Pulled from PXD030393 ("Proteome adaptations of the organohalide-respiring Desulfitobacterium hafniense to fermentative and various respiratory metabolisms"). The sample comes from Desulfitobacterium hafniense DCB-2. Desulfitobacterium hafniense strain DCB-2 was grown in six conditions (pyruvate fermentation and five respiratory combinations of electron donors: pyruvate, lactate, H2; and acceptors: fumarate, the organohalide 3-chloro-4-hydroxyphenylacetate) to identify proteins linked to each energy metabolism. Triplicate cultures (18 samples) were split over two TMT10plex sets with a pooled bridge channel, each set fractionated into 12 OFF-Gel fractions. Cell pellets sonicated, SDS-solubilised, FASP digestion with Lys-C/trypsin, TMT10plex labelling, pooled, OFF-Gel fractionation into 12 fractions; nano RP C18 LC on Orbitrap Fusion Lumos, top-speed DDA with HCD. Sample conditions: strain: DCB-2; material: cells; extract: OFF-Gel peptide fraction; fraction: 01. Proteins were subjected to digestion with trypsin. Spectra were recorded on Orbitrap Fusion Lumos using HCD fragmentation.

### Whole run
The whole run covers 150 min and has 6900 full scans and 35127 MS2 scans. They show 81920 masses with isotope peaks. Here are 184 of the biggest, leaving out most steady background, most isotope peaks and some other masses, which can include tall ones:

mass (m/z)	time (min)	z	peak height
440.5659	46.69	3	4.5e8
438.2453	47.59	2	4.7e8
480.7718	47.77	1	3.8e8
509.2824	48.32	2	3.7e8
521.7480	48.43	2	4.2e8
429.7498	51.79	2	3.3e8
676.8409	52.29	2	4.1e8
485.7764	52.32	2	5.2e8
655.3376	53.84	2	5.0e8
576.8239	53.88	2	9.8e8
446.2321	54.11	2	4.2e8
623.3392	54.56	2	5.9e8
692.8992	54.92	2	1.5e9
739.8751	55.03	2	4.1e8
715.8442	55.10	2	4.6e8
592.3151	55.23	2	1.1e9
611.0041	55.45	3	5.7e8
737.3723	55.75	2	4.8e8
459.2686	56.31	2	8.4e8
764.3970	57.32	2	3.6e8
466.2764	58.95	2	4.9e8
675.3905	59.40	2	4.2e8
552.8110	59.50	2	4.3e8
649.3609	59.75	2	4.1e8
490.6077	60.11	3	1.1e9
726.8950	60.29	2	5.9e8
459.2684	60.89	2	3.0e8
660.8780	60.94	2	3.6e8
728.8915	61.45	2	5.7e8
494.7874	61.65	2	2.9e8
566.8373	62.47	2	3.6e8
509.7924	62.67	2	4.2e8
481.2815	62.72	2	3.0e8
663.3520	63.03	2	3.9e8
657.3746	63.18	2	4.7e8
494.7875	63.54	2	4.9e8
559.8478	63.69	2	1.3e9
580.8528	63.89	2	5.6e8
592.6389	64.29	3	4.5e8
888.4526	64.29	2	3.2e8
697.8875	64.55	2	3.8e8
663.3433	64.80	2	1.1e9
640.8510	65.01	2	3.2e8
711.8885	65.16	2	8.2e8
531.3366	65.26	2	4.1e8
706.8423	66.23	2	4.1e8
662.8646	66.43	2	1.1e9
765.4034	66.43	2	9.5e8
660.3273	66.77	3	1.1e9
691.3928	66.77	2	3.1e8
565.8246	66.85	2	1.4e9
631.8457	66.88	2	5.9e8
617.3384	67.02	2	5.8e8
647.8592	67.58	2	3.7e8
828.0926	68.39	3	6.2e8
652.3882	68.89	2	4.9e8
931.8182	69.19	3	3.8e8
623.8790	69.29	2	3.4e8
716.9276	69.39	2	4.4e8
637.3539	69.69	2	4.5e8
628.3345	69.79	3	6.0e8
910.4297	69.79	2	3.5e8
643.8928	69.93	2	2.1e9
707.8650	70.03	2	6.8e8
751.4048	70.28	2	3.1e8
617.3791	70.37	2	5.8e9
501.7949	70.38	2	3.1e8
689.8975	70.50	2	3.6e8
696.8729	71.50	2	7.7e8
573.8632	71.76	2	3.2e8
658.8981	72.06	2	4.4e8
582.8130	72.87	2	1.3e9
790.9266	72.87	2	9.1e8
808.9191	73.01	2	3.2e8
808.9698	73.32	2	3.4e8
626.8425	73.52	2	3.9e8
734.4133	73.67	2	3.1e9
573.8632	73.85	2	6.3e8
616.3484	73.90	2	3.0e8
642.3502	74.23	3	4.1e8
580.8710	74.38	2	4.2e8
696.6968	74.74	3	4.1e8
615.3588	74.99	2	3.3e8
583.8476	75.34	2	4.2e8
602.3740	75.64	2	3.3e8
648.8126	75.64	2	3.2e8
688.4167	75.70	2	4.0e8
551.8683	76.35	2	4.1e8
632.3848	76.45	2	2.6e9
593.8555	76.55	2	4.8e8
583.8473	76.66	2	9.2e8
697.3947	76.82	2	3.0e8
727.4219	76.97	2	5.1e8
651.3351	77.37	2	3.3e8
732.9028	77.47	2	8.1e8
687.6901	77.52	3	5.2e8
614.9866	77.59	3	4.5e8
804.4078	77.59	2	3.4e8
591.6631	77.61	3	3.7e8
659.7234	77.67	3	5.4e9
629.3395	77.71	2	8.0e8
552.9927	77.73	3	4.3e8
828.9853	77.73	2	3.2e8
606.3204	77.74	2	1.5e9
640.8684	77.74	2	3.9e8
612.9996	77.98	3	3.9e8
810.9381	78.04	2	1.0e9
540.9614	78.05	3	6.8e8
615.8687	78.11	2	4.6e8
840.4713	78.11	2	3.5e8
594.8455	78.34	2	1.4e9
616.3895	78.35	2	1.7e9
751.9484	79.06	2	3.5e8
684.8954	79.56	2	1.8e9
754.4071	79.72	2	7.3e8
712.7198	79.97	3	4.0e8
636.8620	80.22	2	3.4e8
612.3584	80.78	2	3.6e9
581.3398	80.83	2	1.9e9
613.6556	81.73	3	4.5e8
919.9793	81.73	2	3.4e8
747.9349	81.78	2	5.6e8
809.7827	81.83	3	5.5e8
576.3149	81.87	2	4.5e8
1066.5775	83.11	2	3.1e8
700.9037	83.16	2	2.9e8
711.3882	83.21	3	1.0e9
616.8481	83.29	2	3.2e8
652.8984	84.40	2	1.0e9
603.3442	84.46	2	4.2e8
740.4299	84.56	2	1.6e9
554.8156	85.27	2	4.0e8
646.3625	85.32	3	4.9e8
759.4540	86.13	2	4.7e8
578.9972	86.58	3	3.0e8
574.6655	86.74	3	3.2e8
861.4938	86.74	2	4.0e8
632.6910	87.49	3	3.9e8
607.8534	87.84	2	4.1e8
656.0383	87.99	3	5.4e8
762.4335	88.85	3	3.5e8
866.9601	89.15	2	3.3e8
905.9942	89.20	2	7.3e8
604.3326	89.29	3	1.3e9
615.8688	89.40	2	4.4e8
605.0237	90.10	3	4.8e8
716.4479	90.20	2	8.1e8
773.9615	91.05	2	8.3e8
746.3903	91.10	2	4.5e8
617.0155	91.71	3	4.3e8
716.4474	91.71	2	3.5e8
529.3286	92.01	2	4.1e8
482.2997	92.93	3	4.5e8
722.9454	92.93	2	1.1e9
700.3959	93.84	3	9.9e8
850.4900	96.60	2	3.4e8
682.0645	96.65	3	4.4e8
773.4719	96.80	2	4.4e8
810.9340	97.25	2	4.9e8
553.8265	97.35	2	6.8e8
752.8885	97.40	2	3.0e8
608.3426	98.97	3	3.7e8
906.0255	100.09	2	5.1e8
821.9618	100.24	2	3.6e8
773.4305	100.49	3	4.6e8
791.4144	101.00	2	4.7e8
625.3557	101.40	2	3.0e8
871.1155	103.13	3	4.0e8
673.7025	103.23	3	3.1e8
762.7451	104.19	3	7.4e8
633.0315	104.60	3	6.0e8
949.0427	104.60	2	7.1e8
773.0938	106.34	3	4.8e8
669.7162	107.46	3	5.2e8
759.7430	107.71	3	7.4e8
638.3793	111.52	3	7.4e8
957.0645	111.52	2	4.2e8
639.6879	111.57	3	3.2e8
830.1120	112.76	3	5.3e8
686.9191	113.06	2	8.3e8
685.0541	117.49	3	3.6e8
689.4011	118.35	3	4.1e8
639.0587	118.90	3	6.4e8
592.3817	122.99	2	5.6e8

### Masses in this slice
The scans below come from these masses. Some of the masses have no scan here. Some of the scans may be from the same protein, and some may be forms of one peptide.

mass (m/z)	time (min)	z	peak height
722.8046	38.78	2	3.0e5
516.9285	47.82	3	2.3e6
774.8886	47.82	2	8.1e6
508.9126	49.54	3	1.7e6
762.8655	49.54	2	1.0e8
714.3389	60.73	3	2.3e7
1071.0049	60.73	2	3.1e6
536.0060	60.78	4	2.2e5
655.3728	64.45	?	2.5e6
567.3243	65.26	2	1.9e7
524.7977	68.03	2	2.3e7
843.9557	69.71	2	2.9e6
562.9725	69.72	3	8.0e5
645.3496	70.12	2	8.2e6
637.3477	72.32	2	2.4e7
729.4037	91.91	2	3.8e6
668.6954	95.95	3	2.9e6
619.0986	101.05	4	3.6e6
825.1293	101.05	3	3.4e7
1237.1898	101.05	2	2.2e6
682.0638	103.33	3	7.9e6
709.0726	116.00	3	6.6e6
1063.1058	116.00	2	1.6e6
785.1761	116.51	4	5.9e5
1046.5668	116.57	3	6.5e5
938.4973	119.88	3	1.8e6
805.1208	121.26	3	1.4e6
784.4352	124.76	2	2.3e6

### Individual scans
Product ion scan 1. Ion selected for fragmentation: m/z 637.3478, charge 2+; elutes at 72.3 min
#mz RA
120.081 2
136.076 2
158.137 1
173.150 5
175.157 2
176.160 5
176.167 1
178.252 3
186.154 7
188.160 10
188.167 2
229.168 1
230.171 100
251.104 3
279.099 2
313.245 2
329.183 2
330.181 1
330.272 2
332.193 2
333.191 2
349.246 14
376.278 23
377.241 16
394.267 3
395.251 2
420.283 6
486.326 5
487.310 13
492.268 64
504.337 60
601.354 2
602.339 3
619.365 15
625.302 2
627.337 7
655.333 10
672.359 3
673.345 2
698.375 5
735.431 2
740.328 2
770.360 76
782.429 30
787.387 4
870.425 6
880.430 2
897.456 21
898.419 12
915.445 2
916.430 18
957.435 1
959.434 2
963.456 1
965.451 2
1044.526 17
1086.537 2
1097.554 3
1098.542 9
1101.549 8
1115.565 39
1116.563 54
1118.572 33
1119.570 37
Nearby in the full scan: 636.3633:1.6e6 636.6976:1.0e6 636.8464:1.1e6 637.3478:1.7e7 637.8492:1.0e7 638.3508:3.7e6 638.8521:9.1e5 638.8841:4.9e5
Peak labels: no ion series assigned
Proposed peptides: unknown

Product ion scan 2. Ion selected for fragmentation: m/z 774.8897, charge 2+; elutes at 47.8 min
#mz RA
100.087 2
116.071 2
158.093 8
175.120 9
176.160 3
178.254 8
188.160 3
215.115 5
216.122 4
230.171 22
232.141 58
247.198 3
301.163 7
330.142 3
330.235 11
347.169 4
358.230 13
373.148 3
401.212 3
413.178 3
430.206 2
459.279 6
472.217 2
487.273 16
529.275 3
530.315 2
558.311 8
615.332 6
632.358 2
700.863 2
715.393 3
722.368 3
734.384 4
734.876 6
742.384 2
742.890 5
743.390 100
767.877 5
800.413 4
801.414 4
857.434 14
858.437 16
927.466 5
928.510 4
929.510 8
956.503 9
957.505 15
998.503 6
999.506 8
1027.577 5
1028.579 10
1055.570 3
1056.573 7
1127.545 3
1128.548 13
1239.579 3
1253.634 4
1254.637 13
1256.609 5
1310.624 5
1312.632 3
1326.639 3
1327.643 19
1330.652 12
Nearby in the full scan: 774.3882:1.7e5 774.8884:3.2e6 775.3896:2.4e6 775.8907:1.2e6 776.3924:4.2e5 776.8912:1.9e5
Peak labels: 743.39 b_5, 232.14 y_2, 230.17 cleaved tag, 487.27 b_2, 857.43 b_7, 358.23 b_1, 330.24 a_1, 956.50 b_8, 175.12 y_1, 558.31 b_3, 158.09 y_1-NH3, 615.33 b_4, 459.28 a_2, 998.50 y_11-CH4SO, 1027.58 a_9, 927.47 y_10-CH4SO, 742.89 precursor-CH4SO^2, 215.12 y_2-NH3, 1253.63 b_11-CH4SO, 347.17 y_3, 928.51 a_8, 800.41 b_6, 1055.57 b_9, 1127.55 y_12-CH4SO, 330.14 y_3-NH3, 715.39 a_5, 529.28 y_5-CH4SO, 430.21 y_4-CH4SO, 742.38 y_8-CH4SO, 530.32 a_3
Proposed peptides:
#1 (+229.16)-QEAGQGGVVM(+15.99)DGR (prob. 0.99)
Protein: Cytidylate kinase (cmk, B8G2Q5)

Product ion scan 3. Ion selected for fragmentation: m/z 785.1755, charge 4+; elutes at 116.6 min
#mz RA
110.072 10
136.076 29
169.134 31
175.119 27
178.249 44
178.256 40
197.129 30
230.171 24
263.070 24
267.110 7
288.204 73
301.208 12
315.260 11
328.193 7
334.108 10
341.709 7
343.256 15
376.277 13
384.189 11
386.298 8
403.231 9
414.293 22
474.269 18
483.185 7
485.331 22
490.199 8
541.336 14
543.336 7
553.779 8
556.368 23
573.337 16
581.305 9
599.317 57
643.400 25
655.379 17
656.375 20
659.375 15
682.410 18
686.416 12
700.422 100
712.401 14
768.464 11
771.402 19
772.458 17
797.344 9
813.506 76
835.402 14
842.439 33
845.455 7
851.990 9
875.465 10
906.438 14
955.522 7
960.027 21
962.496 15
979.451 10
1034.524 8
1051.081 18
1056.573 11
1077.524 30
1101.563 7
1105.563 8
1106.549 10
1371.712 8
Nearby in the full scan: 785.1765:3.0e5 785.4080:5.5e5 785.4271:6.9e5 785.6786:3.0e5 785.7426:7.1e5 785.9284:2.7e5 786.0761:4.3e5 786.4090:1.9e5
Peak labels: 700.42 b_6, 813.51 b_7, 288.20 y_2, 842.44 y_8-CH4SO, 169.13 PV-CO internal, 197.13 PV internal, 175.12 y_1, 643.40 b_5, 230.17 cleaved tag, 263.07 DM(+15.99) internal, 556.37 b_4, 485.33 b_3, 414.29 b_2, 960.03 b_18^2, 656.38 y_6-CH4SO, 771.40 y_7-CH4SO, 474.27 y_4, 1051.08 b_20-H2O^2, 682.41 b_6-H2O, 573.34 y_5, 906.44 y_8, 835.40 y_7, 301.21 b_1, 1056.57 y_10-CH4SO, 334.11 ADM(+15.99) internal, 110.07 imm(H), 403.23 y_3, 851.99 b_16^2, 386.30 a_2, 1371.71 y_13-CH4SO, 1105.56 y_21-H2O^2, 267.11 HE internal, 955.52 y_9-CH4SO, 483.19 HETD internal
Proposed peptides:
#1 (+229.16)-AIAASGIPVISAVGHETDVTIADM(+15.99)VADLR (prob. 0.99)
Protein: Exodeoxyribonuclease 7 large subunit (xseA, Q24V00)

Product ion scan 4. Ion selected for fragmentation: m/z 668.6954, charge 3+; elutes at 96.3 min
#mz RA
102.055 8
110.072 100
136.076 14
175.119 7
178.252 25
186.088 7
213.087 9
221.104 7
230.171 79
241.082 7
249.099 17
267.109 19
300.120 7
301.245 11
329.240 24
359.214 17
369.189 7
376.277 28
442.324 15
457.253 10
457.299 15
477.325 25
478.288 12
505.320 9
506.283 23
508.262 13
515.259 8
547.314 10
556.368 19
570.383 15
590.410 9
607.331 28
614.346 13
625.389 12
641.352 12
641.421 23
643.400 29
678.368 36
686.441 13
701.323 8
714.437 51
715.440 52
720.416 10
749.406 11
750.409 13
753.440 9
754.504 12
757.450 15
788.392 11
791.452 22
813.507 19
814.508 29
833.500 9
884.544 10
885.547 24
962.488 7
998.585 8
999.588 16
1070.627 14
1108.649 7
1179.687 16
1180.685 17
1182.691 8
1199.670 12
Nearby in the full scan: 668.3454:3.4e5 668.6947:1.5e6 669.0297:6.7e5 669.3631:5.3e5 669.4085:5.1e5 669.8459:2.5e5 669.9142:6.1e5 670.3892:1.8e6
Peak labels: 230.17 cleaved tag, 641.42 b_4, 457.30 b_2, 570.38 b_3, 754.50 b_5, 457.25 y_5-CH4SO, 102.06 imm(E), 175.12 y_1
Proposed peptides:
#1 (+229.16)-LNIALTQEEEIAGM(+15.99)AR (prob. 0.70)
#2 (+229.16)-VQLAAMAQSC(+57.02)REVRR (prob. 0.05)
Another sequence also explains some of the peaks.
Protein: Cytidylate kinase (cmk, B8G2Q5), if the peptide is right

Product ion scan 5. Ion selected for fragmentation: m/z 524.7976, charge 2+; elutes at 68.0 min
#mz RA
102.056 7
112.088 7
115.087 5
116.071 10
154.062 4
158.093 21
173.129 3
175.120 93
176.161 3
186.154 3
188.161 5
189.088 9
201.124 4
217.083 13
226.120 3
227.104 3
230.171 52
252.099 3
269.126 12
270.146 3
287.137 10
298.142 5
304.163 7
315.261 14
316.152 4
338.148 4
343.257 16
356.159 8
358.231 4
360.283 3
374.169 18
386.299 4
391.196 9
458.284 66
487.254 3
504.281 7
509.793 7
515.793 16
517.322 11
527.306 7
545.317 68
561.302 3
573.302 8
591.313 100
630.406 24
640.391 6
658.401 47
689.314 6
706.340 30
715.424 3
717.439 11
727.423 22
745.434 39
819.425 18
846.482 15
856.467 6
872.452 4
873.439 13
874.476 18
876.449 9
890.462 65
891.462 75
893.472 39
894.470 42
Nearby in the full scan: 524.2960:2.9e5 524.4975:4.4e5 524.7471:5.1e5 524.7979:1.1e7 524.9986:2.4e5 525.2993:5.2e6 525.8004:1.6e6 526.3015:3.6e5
Peak labels: 591.31 y_5, 175.12 y_1, 545.32 b_3, 458.28 b_2, 230.17 cleaved tag, 658.40 b_4, 745.43 b_5, 706.34 y_6, 630.41 a_4, 727.42 b_5-H2O, 158.09 y_1-NH3, 374.17 y_3-NH3, 874.48 b_6, 515.79 precursor-H2O^2, 343.26 b_1, 846.48 a_6, 315.26 a_1, 217.08 SE internal, 517.32 a_3, 717.44 a_5, 287.14 y_2-NH3, 189.09 SE-CO internal, 391.20 y_3, 573.30 y_5-H2O, 504.28 y_4, 304.16 y_2, 527.31 b_3-H2O, 102.06 imm(E), 112.09 imm(R-NH3), 640.39 b_4-H2O, 856.47 b_6-H2O, 689.31 y_6-NH3, 298.14 DSL-H2O internal, 316.15 DSL internal, 201.12 SL internal, 173.13 SL-CO internal, 487.25 y_4-NH3
Proposed peptides:
#1 (+229.16)-LDSLSER (prob. 0.99)
Protein: Exodeoxyribonuclease 7 large subunit (xseA, Q24V00)

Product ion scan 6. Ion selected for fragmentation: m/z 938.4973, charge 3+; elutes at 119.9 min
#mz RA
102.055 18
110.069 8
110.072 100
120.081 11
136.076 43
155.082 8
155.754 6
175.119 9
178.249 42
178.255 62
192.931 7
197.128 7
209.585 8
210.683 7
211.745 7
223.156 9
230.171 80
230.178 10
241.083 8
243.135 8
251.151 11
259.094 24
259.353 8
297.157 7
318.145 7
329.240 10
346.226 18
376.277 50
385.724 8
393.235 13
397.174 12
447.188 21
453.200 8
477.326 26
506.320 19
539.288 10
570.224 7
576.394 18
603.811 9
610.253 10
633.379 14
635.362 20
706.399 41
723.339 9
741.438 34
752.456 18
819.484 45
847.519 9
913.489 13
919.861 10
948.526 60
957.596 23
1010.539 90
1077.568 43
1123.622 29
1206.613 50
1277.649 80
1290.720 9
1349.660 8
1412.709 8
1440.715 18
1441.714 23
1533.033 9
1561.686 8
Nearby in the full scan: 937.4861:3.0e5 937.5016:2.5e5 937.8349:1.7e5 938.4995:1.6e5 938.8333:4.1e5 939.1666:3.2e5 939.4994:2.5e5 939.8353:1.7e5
Peak labels: 110.07 imm(H), 1010.54 y_7, 230.17 cleaved tag, 1277.65 b_9, 948.53 b_6, 1206.61 b_8, 376.28 y_1, 819.48 b_5, 136.08 imm(Y), 1077.57 b_7, 706.40 b_4, 741.44 y_4, 1123.62 y_8, 477.33 y_2, 259.09 EE internal, 1441.71 b_10 13C, 635.36 b_3, 506.32 b_2, 1440.72 b_10, 102.06 imm(E), 393.24 b_1, 913.49 y_6, 251.15 HI internal, 223.16 HI-CO internal, 241.08 EE-H2O internal, 243.14 LE internal, 155.08 PG internal
Proposed peptides:
#1 (+229.16)-YLEALEEEAYHILPGDTYTK(+229.16) (prob. 0.99)
Protein: Transcriptional regulator, XRE family (Dhaf_3128, B8G090)

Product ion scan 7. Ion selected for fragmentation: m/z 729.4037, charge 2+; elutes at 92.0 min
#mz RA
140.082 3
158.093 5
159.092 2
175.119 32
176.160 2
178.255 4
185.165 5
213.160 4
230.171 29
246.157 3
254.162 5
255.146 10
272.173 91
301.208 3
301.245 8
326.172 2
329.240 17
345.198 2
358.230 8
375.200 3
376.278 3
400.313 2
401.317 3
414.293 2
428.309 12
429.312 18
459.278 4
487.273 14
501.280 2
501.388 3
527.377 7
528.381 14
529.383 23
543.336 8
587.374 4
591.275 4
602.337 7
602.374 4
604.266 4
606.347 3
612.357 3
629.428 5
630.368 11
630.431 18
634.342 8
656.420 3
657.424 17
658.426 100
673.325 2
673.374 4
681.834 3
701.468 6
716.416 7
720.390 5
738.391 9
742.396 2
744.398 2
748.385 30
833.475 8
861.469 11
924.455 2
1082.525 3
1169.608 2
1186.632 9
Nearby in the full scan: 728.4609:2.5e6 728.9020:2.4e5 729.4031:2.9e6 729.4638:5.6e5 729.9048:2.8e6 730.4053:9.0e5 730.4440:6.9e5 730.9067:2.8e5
Peak labels: 272.17 y_2, 175.12 y_1, 748.39 b_4, 230.17 cleaved tag, 487.27 b_2, 861.47 b_5, 255.15 y_2-NH3, 1186.63 b_8, 358.23 b_1, 634.34 b_3, 833.48 a_5, 720.39 a_4, 254.16 y_2-H2O, 158.09 y_1-NH3, 459.28 a_2, 606.35 a_3, 326.17 PLD internal, 1169.61 b_8-NH3
Proposed peptides:
#1 (+229.16)-QEFNLPLDPR (prob. 0.99)
Protein: Methylated-DNA--protein-cysteine methyltransferase (Dhaf_1333, B8G271)

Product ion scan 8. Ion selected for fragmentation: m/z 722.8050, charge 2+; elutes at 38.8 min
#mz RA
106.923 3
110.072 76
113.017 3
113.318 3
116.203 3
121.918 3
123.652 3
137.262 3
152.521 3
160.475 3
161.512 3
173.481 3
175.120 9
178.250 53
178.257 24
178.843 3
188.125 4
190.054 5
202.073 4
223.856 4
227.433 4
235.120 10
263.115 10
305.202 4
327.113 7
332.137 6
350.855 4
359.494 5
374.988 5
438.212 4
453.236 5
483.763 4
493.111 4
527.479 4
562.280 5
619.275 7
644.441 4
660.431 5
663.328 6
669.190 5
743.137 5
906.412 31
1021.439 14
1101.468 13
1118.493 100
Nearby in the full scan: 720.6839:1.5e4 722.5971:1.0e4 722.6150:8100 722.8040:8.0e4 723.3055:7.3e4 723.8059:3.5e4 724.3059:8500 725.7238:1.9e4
Peak labels: 1118.49 y_9, 110.07 imm(H), 906.41 y_7, 1021.44 y_8, 1101.47 y_9-NH3, 235.12 HP internal, 263.12 b_2-CH4SO, 175.12 y_1, 327.11 b_2, 619.28 y_10-H2O^2, 663.33 y_5, 190.05 b_1, 562.28 y_4
Proposed peptides:
#1 (+42.01)-M(+15.99)HPDNETC(+57.02)VQR (prob. 0.99)
Protein: Uncharacterized protein (Dhaf_4669, B8FXR5)

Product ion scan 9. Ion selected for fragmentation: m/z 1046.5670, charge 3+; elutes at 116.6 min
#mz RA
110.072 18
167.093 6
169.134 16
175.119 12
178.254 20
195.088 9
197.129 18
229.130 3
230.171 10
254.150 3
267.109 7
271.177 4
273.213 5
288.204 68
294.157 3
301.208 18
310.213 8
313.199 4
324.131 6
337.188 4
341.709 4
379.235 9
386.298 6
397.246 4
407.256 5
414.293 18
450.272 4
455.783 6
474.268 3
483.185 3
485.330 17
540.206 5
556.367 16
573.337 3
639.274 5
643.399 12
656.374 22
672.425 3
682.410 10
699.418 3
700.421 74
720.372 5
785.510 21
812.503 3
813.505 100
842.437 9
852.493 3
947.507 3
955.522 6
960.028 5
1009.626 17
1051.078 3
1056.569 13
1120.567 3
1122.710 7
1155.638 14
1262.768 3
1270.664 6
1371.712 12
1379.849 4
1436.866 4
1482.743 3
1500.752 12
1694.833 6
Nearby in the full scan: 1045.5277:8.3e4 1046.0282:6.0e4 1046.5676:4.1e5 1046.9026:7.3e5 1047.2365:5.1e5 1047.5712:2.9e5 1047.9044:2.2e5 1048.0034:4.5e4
The same neutral mass as scan 3, in a different charge state and at about the same time. Shared peaks include scan 3's b_5, b_6, b_7, b_18^2, y_1, y_2, y_4 and y_5.
Peak labels: 813.51 b_7, 700.42 b_6, 288.20 y_2, 656.37 y_6-CH4SO, 785.51 a_7, 110.07 imm(H), 301.21 b_1, 414.29 b_2, 197.13 PV internal, 485.33 b_3, 1009.63 b_9, 169.13 PV-CO internal, 556.37 b_4, 1155.64 y_11-CH4SO, 1056.57 y_10-CH4SO, 175.12 y_1, 1500.75 y_14-CH4SO, 643.40 b_5, 1371.71 y_13-CH4SO, 230.17 cleaved tag, 682.41 b_6-H2O, 195.09 GH internal, 842.44 y_8-CH4SO, 310.21 IPV internal, 267.11 HE internal, 1122.71 b_10, 1270.66 y_12-CH4SO, 324.13 GHE internal, 386.30 a_2, 1694.83 y_16-CH4SO, 167.09 GH-CO internal, 955.52 y_9-CH4SO, 273.21 a_1, 960.03 b_18^2, 720.37 y_6, 271.18 y_2-NH3, 1436.87 b_14, 397.25 PVIS internal, 1379.85 b_13, 483.19 HETD internal, 294.16 VGH internal, 1051.08 b_20-H2O^2, 573.34 y_5, 672.43 a_6, 1262.77 b_12-H2O, 1120.57 y_10, 474.27 y_4
Proposed peptides:
#1 (+229.16)-AIAASGIPVISAVGHETDVTIADM(+15.99)VADLR (prob. 0.99)
Protein: Exodeoxyribonuclease 7 large subunit (xseA, Q24V00)

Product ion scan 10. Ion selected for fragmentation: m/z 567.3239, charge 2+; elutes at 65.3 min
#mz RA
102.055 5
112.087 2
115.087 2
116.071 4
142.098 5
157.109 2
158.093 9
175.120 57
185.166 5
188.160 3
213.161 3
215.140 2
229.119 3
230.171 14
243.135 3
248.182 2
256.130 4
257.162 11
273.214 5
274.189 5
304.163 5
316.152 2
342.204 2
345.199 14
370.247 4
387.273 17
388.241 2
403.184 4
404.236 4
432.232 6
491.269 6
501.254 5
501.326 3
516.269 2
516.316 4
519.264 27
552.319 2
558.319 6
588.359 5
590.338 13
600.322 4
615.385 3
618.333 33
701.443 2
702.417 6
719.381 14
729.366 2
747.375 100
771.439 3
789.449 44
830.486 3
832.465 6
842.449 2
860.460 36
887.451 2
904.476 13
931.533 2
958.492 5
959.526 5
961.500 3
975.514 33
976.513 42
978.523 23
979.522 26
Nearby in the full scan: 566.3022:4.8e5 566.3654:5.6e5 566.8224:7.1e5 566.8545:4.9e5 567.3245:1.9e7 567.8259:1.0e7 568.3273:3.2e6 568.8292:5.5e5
Peak labels: 747.38 b_5, 175.12 y_1, 789.45 y_7, 860.46 b_6, 618.33 b_4, 519.26 b_3, 387.27 y_3, 719.38 a_5, 230.17 cleaved tag, 345.20 b_1, 590.34 a_4, 257.16 y_2-NH3, 158.09 y_1-NH3, 832.47 a_6, 432.23 b_2, 558.32 precursor-H2O^2, 702.42 y_6, 491.27 a_3, 959.53 b_7, 185.17 LV-CO internal, 102.06 imm(E), 501.25 b_3-H2O, 274.19 y_2, 404.24 a_2, 370.25 y_3-NH3, 403.18 SSVE internal, 600.32 b_4-H2O, 516.32 y_4, 615.39 y_5, 213.16 LV internal, 771.44 y_7-H2O, 229.12 VE internal, 243.14 EL internal, 215.14 EL-CO internal, 342.20 VEL internal, 729.37 b_5-H2O, 112.09 imm(R-NH3), 316.15 SVE internal, 157.11 y_1-H2O, 842.45 b_6-H2O, 931.53 a_7
Proposed peptides:
#1 (+229.16)-DSSVELVR (prob. 0.99)
Protein: Methylated-DNA--protein-cysteine methyltransferase (Dhaf_1333, B8G271)

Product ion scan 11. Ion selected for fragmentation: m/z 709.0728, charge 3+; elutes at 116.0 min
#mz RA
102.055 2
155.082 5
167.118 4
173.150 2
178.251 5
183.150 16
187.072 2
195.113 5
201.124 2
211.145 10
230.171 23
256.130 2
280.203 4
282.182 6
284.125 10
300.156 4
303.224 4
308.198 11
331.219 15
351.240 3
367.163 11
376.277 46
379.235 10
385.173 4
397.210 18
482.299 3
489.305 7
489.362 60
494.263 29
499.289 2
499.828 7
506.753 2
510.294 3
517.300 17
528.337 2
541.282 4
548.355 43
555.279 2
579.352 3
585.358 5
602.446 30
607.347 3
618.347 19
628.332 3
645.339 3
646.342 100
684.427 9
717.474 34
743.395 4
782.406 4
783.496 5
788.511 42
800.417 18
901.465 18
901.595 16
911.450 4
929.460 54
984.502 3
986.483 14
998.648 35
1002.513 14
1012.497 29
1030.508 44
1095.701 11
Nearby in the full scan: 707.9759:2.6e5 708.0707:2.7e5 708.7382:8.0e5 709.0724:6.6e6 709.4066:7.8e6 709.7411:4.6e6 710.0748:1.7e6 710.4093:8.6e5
Peak labels: 646.34 b_3, 489.36 y_2, 929.46 b_6, 376.28 y_1, 1030.51 b_7, 548.36 y_8^2, 788.51 y_5, 998.65 y_7, 717.47 y_4, 602.45 y_3, 494.26 PPLAD internal, 1012.50 b_7-H2O, 230.17 cleaved tag, 618.35 a_3, 901.47 a_6, 800.42 b_5, 397.21 PLAD internal, 517.30 b_2, 183.15 PL-CO internal, 901.60 y_6, 331.22 b_1, 1002.51 a_7, 1095.70 y_8, 308.20 PPL internal, 379.24 PPLA internal, 211.15 PL internal, 284.13 EPG internal, 499.83 y_7^2, 489.31 a_2, 282.18 PLA internal, 155.08 PG internal, 195.11 PP internal, 743.40 b_4, 167.12 PP-CO internal, 303.22 a_1, 300.16 LAD internal, 911.45 b_6-H2O, 385.17 PGET internal, 782.41 b_5-H2O, 510.29 PLADI internal, 628.33 b_3-H2O, 607.35 PPLADI internal, 499.29 b_2-H2O, 102.06 imm(E), 187.07 GE internal
Proposed peptides:
#1 (+229.16)-TWEPGETPPLADILK(+229.16) (prob. 0.99)
Protein: Uncharacterized protein (Dhaf_4669, B8FXR5)

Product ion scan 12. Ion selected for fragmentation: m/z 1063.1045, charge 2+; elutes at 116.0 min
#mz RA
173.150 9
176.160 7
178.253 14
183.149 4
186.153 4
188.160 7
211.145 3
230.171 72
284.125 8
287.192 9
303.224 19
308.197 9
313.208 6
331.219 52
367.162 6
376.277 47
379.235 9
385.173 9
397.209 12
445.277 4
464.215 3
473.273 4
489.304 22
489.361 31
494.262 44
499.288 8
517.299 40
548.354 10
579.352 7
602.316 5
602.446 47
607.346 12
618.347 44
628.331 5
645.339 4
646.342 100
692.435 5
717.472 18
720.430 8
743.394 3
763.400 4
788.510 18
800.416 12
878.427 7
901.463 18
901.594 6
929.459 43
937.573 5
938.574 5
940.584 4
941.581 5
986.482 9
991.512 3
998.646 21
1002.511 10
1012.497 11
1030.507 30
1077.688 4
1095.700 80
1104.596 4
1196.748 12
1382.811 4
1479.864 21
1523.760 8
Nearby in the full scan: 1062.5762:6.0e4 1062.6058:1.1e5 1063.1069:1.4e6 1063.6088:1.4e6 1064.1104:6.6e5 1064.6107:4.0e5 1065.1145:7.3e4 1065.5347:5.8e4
The same neutral mass as scan 11, in a different charge state and at about the same time. Shared peaks include that scan's y_2, y_3, y_4, y_5, y_6, y_7, y_8 and y_8^2.
Peak labels: 646.34 b_3, 1095.70 y_8, 230.17 cleaved tag, 331.22 b_1, 602.45 y_3, 376.28 y_1, 494.26 PPLAD internal, 618.35 a_3, 929.46 b_6, 517.30 b_2, 489.36 y_2, 1030.51 b_7, 489.30 a_2, 1479.86 y_12, 998.65 y_7, 303.22 a_1, 717.47 y_4, 788.51 y_5, 901.46 a_6, 800.42 b_5, 607.35 PPLADI internal, 1196.75 y_9, 397.21 PLAD internal, 1012.50 b_7-H2O, 1002.51 a_7, 548.35 y_8^2, 308.20 PPL internal, 379.24 PPLA internal, 385.17 PGET internal, 499.29 b_2-H2O, 284.13 EPG internal, 1523.76 b_12, 901.59 y_6, 628.33 b_3-H2O, 1077.69 y_8-H2O, 1382.81 y_11, 183.15 PL-CO internal, 743.39 b_4, 211.15 PL internal
Proposed peptides:
#1 (+229.16)-TWEPGETPPLADILK(+229.16) (prob. 0.99)
Protein: Uncharacterized protein (Dhaf_4669, B8FXR5)

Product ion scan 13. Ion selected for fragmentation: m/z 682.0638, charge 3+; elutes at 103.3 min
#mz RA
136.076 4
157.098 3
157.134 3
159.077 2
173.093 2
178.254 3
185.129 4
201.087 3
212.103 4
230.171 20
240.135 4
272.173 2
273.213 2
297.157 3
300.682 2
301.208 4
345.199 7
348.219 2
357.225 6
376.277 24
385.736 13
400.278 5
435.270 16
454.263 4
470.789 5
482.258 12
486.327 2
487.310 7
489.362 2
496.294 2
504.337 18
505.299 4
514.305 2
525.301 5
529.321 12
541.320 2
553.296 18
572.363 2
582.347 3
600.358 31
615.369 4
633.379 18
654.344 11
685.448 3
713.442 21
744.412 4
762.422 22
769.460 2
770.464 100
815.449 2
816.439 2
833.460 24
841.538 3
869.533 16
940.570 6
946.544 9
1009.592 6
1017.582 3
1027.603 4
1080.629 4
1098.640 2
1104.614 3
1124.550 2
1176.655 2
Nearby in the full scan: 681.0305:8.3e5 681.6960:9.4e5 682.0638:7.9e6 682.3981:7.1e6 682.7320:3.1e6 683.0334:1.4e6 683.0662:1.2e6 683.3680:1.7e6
Peak labels: 770.46 b_6, 600.36 b_4, 833.46 y_5, 376.28 y_1, 762.42 y_4, 713.44 b_5, 230.17 cleaved tag, 504.34 y_2, 633.38 y_3, 869.53 b_7, 529.32 b_3, 946.54 y_6, 487.31 y_2-NH3, 940.57 b_8, 1009.59 b_9-H2O, 400.28 b_2, 615.37 y_3-H2O, 744.41 y_4-H2O, 1027.60 b_9, 1080.63 b_10-H2O, 301.21 b_1, 185.13 AL internal, 1104.61 y_8, 201.09 EA internal, 582.35 b_4-H2O, 841.54 a_7, 1017.58 y_7, 157.13 AL-CO internal, 157.10 GV internal, 685.45 a_5, 273.21 a_1, 159.08 AS internal, 572.36 a_4, 1098.64 b_10, 173.09 EA-CO internal, 486.33 y_2-H2O, 815.45 y_5-H2O, 816.44 y_5-NH3
Proposed peptides:
#1 (+229.16)-AVEALGVASALAEEQK(+229.16) (prob. 0.99)
Protein: Methylated-DNA--protein-cysteine methyltransferase (Dhaf_1333, B8G271)

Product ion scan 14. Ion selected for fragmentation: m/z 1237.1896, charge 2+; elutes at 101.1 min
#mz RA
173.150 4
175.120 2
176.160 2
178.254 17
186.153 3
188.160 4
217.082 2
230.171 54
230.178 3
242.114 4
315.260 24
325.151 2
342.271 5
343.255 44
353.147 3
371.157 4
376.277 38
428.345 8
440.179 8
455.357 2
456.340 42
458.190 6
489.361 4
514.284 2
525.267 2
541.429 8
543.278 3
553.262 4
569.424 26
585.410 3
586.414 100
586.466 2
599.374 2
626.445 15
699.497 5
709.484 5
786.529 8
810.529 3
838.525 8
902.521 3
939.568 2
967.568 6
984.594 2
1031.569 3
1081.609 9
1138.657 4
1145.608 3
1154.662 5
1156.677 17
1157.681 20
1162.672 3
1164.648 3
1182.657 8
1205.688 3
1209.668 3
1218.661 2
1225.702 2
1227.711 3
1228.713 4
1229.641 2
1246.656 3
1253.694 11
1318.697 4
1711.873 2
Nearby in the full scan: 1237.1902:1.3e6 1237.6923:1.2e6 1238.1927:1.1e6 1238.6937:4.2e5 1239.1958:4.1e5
Peak labels: 586.41 y_3, 230.17 cleaved tag, 343.26 b_1, 456.34 b_2, 376.28 y_1, 569.42 b_3, 315.26 a_1, 1157.68 y_9 13C, 1156.68 y_9, 626.45 b_4, 1253.69 b_10-CH4SO, 1081.61 b_8-CH4SO, 1182.66 b_9-CH4SO, 541.43 a_3, 428.35 a_2, 838.53 b_6-CH4SO, 786.53 y_5, 967.57 b_7-CH4SO, 458.19 PGSES internal, 699.50 y_4, 709.48 b_5-CH4SO, 489.36 y_2, 242.11 PGS internal, 371.16 PGSE internal, 1228.71 y_10 13C, 1246.66 b_9, 902.52 b_6, 1031.57 b_7, 1145.61 b_8, 1227.71 y_10, 1218.66 a_9, 217.08 SE internal, 1229.64 b_9-NH3, 984.59 y_7-H2O
Proposed peptides:
#1 (+229.16)-ILIGM(+15.99)EENTAPGSESIPLK(+229.16) (prob. 0.99)
Protein: O-antigen polymerase (Dhaf_4478, B8FWI1)

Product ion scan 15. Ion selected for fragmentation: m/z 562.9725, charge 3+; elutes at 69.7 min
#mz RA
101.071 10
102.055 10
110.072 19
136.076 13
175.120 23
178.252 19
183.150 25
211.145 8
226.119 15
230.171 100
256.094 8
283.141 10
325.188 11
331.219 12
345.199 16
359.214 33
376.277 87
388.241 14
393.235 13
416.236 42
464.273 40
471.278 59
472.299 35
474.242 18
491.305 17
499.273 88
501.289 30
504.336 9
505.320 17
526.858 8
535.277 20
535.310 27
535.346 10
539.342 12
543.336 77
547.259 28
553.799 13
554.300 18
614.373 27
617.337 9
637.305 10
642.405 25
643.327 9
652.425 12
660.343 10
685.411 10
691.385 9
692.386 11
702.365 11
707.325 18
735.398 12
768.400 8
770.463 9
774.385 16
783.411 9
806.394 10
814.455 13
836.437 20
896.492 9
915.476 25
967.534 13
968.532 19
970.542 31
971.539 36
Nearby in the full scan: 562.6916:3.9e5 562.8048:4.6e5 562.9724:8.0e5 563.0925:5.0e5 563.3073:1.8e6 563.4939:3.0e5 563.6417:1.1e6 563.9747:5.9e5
Peak labels: 230.17 cleaved tag, 547.26 b_3, 175.12 y_1, 774.39 b_5, 814.46 y_7, 101.07 imm(Q), 660.34 b_4, 896.49 y_8-NH3
Proposed peptides:
#1 (+229.16)-SDDINVGQQVQVR (prob. 0.90)
Protein: Exodeoxyribonuclease 7 large subunit (xseA, Q24V00)

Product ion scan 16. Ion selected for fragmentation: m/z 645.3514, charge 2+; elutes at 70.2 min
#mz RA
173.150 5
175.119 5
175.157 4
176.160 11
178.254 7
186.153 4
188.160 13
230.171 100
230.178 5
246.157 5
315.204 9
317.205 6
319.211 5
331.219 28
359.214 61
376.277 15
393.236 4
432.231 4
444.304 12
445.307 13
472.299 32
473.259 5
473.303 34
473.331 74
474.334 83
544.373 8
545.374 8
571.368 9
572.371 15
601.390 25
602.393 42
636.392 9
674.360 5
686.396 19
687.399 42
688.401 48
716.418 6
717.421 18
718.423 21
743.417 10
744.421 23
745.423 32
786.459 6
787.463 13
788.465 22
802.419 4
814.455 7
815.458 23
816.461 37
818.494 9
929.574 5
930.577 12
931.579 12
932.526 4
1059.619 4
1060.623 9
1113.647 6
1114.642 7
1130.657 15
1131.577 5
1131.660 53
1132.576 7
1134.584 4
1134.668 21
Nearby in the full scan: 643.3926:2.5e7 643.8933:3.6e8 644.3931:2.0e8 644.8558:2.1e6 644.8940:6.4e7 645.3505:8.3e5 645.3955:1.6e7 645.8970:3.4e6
Peak labels: 230.17 cleaved tag, 317.21 b_1, 246.16 y_2, 175.12 y_1, 674.36 b_4, 432.23 b_2, 802.42 b_5
Proposed peptides:
#1 (+229.16)-SDLEQLEAR (prob. 0.90)
Protein: Exodeoxyribonuclease 7 large subunit (xseA, Q24V00)

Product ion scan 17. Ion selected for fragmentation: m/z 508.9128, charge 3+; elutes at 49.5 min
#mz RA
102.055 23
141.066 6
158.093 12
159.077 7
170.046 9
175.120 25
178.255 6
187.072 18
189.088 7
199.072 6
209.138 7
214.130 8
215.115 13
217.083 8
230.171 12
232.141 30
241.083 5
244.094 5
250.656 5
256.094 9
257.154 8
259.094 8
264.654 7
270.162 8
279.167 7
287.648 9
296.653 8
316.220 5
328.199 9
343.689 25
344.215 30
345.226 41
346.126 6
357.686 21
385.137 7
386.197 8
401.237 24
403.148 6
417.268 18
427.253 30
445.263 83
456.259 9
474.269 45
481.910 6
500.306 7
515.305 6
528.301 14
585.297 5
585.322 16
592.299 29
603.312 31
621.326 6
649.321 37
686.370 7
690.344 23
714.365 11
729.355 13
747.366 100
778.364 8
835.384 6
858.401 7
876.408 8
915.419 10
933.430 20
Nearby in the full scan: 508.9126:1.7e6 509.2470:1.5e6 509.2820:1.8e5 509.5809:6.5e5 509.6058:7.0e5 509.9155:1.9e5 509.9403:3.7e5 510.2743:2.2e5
Peak labels: 747.37 y_7, 445.26 b_2, 474.27 y_4, 345.23 y_3, 649.32 b_4, 603.31 y_5, 344.22 b_1, 232.14 y_2, 427.25 b_2-H2O, 592.30 b_3, 175.12 y_1, 690.34 y_6, 102.06 imm(E), 933.43 y_9, 417.27 a_2, 187.07 GE internal, 585.32 b_4-CH4SO, 528.30 b_3-CH4SO, 729.36 y_7-H2O, 215.12 y_2-NH3, 158.09 y_1-NH3, 230.17 cleaved tag, 714.37 b_5-CH4SO, 915.42 y_9-H2O, 456.26 y_4-H2O, 328.20 y_3-NH3, 259.09 EE internal, 214.13 y_2-H2O, 217.08 SE internal, 778.36 b_5, 876.41 y_8, 858.40 y_8-H2O, 189.09 SE-CO internal, 159.08 GE-CO internal, 403.15 EGSE internal, 199.07 SE-H2O internal, 346.13 SEE internal, 621.33 a_4, 835.38 b_6, 244.09 GEG internal, 316.22 a_1, 585.30 y_5-H2O, 241.08 EE-H2O internal
Proposed peptides:
#1 (+229.16)-NTM(+15.99)GEGSEELGR (prob. 0.99)
Protein: SirA family protein (Dhaf_4588, B8FWU1)

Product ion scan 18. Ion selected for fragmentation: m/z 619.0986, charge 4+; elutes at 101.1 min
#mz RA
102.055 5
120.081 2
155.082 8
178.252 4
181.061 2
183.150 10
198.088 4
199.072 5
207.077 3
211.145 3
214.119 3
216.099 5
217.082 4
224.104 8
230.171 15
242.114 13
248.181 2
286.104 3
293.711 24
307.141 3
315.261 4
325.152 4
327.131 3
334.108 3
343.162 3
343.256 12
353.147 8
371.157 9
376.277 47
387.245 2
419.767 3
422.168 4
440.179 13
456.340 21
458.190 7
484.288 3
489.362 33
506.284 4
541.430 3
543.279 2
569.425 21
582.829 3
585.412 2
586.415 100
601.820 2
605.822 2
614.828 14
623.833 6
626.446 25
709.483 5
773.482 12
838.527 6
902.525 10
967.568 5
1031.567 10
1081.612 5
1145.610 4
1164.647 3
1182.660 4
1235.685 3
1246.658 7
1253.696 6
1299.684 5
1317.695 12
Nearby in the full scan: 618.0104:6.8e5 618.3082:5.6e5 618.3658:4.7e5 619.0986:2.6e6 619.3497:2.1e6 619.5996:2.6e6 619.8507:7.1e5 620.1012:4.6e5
The same neutral mass as scan 14, in a different charge state and at about the same time. The peaks in common include that scan's b_4, b_6, b_7, b_8, b_9, y_1, y_2 and y_3.
Peak labels: 586.42 y_3, 376.28 y_1, 489.36 y_2, 626.45 b_4, 293.71 y_3^2, 456.34 b_2, 569.43 b_3, 230.17 cleaved tag, 242.11 PGS internal, 773.48 b_5, 1317.70 b_10, 343.26 b_1, 183.15 IP-CO internal, 1031.57 b_7, 902.53 b_6, 371.16 PGSE internal, 224.10 PGS-H2O internal, 155.08 PG internal, 458.19 PGSES internal, 1246.66 b_9, 1253.70 b_10-CH4SO, 838.53 b_6-CH4SO, 709.48 b_5-CH4SO, 967.57 b_7-CH4SO, 199.07 SE-H2O internal, 102.06 imm(E), 216.10 NT internal, 1299.68 b_10-H2O, 1081.61 b_8-CH4SO, 1145.61 b_8, 1182.66 b_9-CH4SO, 198.09 NT-H2O internal, 315.26 a_1, 217.08 SE internal, 541.43 a_3, 211.15 IP internal, 334.11 GM(+15.99)E internal
Proposed peptides:
#1 (+229.16)-ILIGM(+15.99)EENTAPGSESIPLK(+229.16) (prob. 0.99)
Protein: O-antigen polymerase (Dhaf_4478, B8FWI1)

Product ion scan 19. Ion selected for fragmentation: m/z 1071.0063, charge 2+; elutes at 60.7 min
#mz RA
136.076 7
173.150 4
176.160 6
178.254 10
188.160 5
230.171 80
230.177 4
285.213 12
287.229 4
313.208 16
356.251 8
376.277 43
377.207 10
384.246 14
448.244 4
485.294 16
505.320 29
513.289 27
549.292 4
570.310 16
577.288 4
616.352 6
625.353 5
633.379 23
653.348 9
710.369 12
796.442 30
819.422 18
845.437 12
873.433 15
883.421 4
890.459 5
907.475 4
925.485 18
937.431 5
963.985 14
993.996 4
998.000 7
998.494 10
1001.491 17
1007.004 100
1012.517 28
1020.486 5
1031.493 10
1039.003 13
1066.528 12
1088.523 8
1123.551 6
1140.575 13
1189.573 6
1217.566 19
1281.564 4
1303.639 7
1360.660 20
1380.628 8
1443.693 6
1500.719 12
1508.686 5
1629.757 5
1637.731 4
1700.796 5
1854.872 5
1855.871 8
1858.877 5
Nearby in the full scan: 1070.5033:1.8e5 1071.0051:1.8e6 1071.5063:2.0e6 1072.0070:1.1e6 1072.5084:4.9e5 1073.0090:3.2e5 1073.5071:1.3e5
Peak labels: 230.17 cleaved tag, 376.28 y_1, 796.44 y_4, 505.32 y_2, 1012.52 y_6, 513.29 b_3-CH4SO, 633.38 y_3, 1360.66 y_9, 925.49 y_5, 570.31 b_4-CH4SO, 384.25 b_2-CH4SO, 1039.00 precursor-CH4SO^2, 1140.58 y_7, 1500.72 y_11-CH4SO, 377.21 b_1, 1303.64 y_8, 136.08 imm(Y), 1123.55 y_7-NH3, 1443.69 y_10-CH4SO, 616.35 y_3-NH3, 1629.76 y_12-CH4SO, 1700.80 y_13-CH4SO, 937.43 b_7-CH4SO, 448.24 b_2, 577.29 b_3, 1281.56 b_10-CH4SO, 549.29 a_3, 907.48 y_5-H2O
Proposed peptides:
#1 (+229.16)-M(+15.99)AEGM(+15.99)GYQSEYQEK(+229.16) (prob. 0.99)
Protein: SirA family protein (Dhaf_4588, B8FWU1)

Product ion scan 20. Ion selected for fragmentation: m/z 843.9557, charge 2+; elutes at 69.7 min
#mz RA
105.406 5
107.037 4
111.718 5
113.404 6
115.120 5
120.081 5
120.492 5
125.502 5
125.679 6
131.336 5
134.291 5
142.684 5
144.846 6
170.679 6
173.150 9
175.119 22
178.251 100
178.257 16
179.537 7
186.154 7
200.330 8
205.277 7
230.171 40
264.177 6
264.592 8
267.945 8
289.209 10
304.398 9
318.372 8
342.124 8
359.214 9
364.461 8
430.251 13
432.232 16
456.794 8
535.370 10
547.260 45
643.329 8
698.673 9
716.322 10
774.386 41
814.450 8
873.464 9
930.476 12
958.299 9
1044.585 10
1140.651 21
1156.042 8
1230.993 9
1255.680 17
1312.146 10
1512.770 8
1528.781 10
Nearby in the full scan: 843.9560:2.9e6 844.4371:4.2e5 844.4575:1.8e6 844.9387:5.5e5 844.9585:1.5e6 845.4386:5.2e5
The same neutral mass as scan 15, at another charge and at about the same time. Shared peaks include that scan's b_3, b_5, y_1 and y_7.
Peak labels: 547.26 b_3, 774.39 b_5, 230.17 cleaved tag, 175.12 y_1, 1140.65 y_10, 1255.68 y_11, 432.23 b_2, 930.48 b_7, 289.21 a_1, 873.46 b_6, 814.45 y_7
Proposed peptides:
#1 (+229.16)-SDDINVGQQVQVR (prob. 0.99)
Protein: Exodeoxyribonuclease 7 large subunit (xseA, Q24V00)

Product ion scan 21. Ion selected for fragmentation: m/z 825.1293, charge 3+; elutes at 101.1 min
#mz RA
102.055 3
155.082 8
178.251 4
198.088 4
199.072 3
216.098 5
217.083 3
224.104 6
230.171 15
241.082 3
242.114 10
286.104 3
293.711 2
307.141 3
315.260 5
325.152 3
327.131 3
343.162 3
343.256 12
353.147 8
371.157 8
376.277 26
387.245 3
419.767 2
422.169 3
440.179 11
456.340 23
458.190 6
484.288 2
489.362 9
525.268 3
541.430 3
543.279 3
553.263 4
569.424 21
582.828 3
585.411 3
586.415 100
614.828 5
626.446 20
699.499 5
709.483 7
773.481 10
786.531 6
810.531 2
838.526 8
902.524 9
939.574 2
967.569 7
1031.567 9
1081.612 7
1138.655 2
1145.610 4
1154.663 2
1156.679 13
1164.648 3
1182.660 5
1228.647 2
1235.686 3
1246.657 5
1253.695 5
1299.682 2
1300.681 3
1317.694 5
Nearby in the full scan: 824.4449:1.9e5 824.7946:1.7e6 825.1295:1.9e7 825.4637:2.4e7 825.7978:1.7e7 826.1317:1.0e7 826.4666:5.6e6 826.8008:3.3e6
The same neutral mass as scan 18, in a different charge state and at about the same time. The peaks in common include that scan's b_7, b_8, b_9, b_10, y_1, y_2, y_3 and y_3^2.
Peak labels: 586.42 y_3, 376.28 y_1, 456.34 b_2, 569.42 b_3, 626.45 b_4, 230.17 cleaved tag, 1156.68 y_9, 343.26 b_1, 773.48 b_5, 242.11 PGS internal, 489.36 y_2, 1031.57 b_7, 902.52 b_6, 838.53 b_6-CH4SO, 371.16 PGSE internal, 155.08 PG internal, 967.57 b_7-CH4SO, 1081.61 b_8-CH4SO, 709.48 b_5-CH4SO, 224.10 PGS-H2O internal, 458.19 PGSES internal, 786.53 y_5, 315.26 a_1, 699.50 y_4, 1246.66 b_9, 1182.66 b_9-CH4SO, 1317.69 b_10, 1253.70 b_10-CH4SO, 216.10 NT internal, 1145.61 b_8, 198.09 NT-H2O internal, 541.43 a_3, 102.06 imm(E), 217.08 SE internal, 1300.68 b_10-NH3, 199.07 SE-H2O internal, 1228.65 b_9-H2O, 1299.68 b_10-H2O, 293.71 y_3^2
Proposed peptides:
#1 (+229.16)-ILIGM(+15.99)EENTAPGSESIPLK(+229.16) (prob. 0.99)
Protein: O-antigen polymerase (Dhaf_4478, B8FWI1)

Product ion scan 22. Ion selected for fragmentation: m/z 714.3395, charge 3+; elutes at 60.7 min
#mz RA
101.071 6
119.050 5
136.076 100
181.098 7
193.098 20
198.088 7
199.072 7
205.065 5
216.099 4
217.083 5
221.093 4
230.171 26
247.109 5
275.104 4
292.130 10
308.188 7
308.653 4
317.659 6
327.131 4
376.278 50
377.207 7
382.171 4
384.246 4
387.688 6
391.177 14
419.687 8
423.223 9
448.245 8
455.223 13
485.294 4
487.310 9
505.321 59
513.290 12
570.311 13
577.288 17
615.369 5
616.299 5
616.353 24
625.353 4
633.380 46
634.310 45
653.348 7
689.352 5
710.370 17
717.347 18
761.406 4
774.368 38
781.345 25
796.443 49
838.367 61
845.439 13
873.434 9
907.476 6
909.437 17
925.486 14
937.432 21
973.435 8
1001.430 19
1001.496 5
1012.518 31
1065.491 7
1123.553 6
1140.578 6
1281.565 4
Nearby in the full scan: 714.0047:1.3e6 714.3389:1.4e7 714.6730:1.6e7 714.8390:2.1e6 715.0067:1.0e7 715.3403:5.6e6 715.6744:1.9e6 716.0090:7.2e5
The same neutral mass as scan 19, at another charge and at about the same time. Shared peaks include that scan's b_3, y_1, y_2, y_3, y_4, y_5, y_6 and y_7.
Peak labels: 136.08 imm(Y), 838.37 b_6, 505.32 y_2, 376.28 y_1, 796.44 y_4, 633.38 y_3, 634.31 b_4, 774.37 b_6-CH4SO, 1012.52 y_6, 230.17 cleaved tag, 781.35 b_5, 616.35 y_3-NH3, 937.43 b_7-CH4SO, 193.10 GY-CO internal, 1001.43 b_7, 717.35 b_5-CH4SO, 577.29 b_3, 925.49 y_5, 570.31 b_4-CH4SO, 513.29 b_3-CH4SO, 292.13 YQ internal, 487.31 y_2-H2O, 448.25 b_2, 973.44 a_7, 199.07 SE-H2O internal, 198.09 QS-H2O internal, 308.19 y_3-H2O^2, 1065.49 b_8-CH4SO, 377.21 b_1, 1123.55 y_7-NH3, 101.07 imm(Q), 1140.58 y_7, 907.48 y_5-H2O, 217.08 SE internal, 615.37 y_3-H2O, 616.30 b_4-H2O, 205.07 GM(+15.99) internal, 384.25 b_2-CH4SO, 1281.57 b_10-CH4SO, 216.10 QS internal, 221.09 GY internal
Proposed peptides:
#1 (+229.16)-M(+15.99)AEGM(+15.99)GYQSEYQEK(+229.16) (prob. 0.99)
Protein: SirA family protein (Dhaf_4588, B8FWU1)

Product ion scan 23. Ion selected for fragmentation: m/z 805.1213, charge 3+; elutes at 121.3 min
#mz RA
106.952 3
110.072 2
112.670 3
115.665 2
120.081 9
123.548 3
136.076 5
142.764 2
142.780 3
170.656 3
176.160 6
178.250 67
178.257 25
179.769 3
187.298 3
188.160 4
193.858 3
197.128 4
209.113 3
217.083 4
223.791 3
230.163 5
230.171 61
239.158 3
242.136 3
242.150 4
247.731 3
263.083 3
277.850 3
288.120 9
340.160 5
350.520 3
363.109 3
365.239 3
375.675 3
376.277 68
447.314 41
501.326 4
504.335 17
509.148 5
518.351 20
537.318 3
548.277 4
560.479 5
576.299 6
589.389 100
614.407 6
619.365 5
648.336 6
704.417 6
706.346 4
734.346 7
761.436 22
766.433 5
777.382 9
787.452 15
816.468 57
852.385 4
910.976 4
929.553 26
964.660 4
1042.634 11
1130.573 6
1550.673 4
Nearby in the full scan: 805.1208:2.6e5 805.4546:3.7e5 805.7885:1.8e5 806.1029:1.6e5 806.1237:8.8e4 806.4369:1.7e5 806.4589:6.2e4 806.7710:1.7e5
Peak labels: 376.28 y_1, 230.17 cleaved tag, 816.47 b_6, 929.55 b_7, 504.34 y_2, 1042.63 b_8, 120.08 imm(F), 1130.57 y_7, 614.41 b_4, 136.08 imm(Y), 766.43 y_4, 619.37 y_3, 501.33 b_3
Proposed peptides:
#1 (+229.16)-GLTLSDLIIQSNYFDQK(+229.16) (prob. 0.99)
Protein: Sulfatase (Dhaf_3211, B8G1H8)

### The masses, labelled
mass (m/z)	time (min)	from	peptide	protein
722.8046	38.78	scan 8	(+42.01)-M(+15.99)HPDNETC(+57.02)VQR	Uncharacterized protein (B8FXR5)
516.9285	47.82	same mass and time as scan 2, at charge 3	(+229.16)-QEAGQGGVVM(+15.99)DGR	cmk
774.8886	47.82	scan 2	(+229.16)-QEAGQGGVVM(+15.99)DGR	cmk
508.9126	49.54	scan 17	(+229.16)-NTM(+15.99)GEGSEELGR	SirA family protein (B8FWU1)
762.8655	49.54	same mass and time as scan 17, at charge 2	(+229.16)-NTM(+15.99)GEGSEELGR	SirA family protein (B8FWU1)
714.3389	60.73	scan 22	(+229.16)-M(+15.99)AEGM(+15.99)GYQSEYQEK(+229.16)	SirA family protein (B8FWU1)
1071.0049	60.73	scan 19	(+229.16)-M(+15.99)AEGM(+15.99)GYQSEYQEK(+229.16)	SirA family protein (B8FWU1)
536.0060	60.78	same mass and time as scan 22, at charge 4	(+229.16)-M(+15.99)AEGM(+15.99)GYQSEYQEK(+229.16)	SirA family protein (B8FWU1)
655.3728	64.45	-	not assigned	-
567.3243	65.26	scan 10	(+229.16)-DSSVELVR	Methylated-DNA--protein-cysteine methyltransferase (B8G271)
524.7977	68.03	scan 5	(+229.16)-LDSLSER	xseA
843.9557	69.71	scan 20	(+229.16)-SDDINVGQQVQVR	xseA
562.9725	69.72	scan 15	(+229.16)-SDDINVGQQVQVR	xseA
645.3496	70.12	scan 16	(+229.16)-SDLEQLEAR	xseA
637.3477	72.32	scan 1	not assigned	-
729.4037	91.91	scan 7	(+229.16)-QEFNLPLDPR	Methylated-DNA--protein-cysteine methyltransferase (B8G271)
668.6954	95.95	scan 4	(+229.16)-LNIALTQEEEIAGM(+15.99)AR (uncertain)	cmk, if the peptide is right
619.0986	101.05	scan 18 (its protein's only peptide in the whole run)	(+229.16)-ILIGM(+15.99)EENTAPGSESIPLK(+229.16)	O-antigen polymerase (B8FWI1) (rests on one peptide)
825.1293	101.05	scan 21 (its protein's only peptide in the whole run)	(+229.16)-ILIGM(+15.99)EENTAPGSESIPLK(+229.16)	O-antigen polymerase (B8FWI1) (rests on one peptide)
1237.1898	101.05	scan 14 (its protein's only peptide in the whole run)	(+229.16)-ILIGM(+15.99)EENTAPGSESIPLK(+229.16)	O-antigen polymerase (B8FWI1) (rests on one peptide)
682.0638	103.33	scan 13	(+229.16)-AVEALGVASALAEEQK(+229.16)	Methylated-DNA--protein-cysteine methyltransferase (B8G271)
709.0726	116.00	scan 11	(+229.16)-TWEPGETPPLADILK(+229.16)	Uncharacterized protein (B8FXR5)
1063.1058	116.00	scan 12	(+229.16)-TWEPGETPPLADILK(+229.16)	Uncharacterized protein (B8FXR5)
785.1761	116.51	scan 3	(+229.16)-AIAASGIPVISAVGHETDVTIADM(+15.99)VADLR	xseA
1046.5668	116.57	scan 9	(+229.16)-AIAASGIPVISAVGHETDVTIADM(+15.99)VADLR	xseA
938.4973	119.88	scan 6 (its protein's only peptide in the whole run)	(+229.16)-YLEALEEEAYHILPGDTYTK(+229.16)	Transcriptional regulator, XRE family (B8G090) (rests on one peptide)
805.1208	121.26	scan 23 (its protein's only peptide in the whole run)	(+229.16)-GLTLSDLIIQSNYFDQK(+229.16)	Sulfatase (B8G1H8) (rests on one peptide)
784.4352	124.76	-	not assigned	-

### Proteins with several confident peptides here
- Scans 3, 5, 9, 15, 16 and 20: 4 peptides of Exodeoxyribonuclease 7 large subunit (xseA, Q24V00). These scans cover residues 225-253, 273-281, 320-326 and 376-388 of its 406 residues.
- Scans 7, 10 and 13: 3 peptides of Methylated-DNA--protein-cysteine methyltransferase (Dhaf_1333, B8G271). These scans cover residues 50-65, 67-74 and 295-304 of its 391 residues.
- Scans 8, 11 and 12: 2 peptides of Uncharacterized protein (Dhaf_4669, B8FXR5). These scans cover residues 1-11 and 22-36 of its 121 residues.
- Scans 17, 19 and 22: 2 peptides of SirA family protein (Dhaf_4588, B8FWU1). These scans cover residues 48-61 and 96-107 of its 197 residues.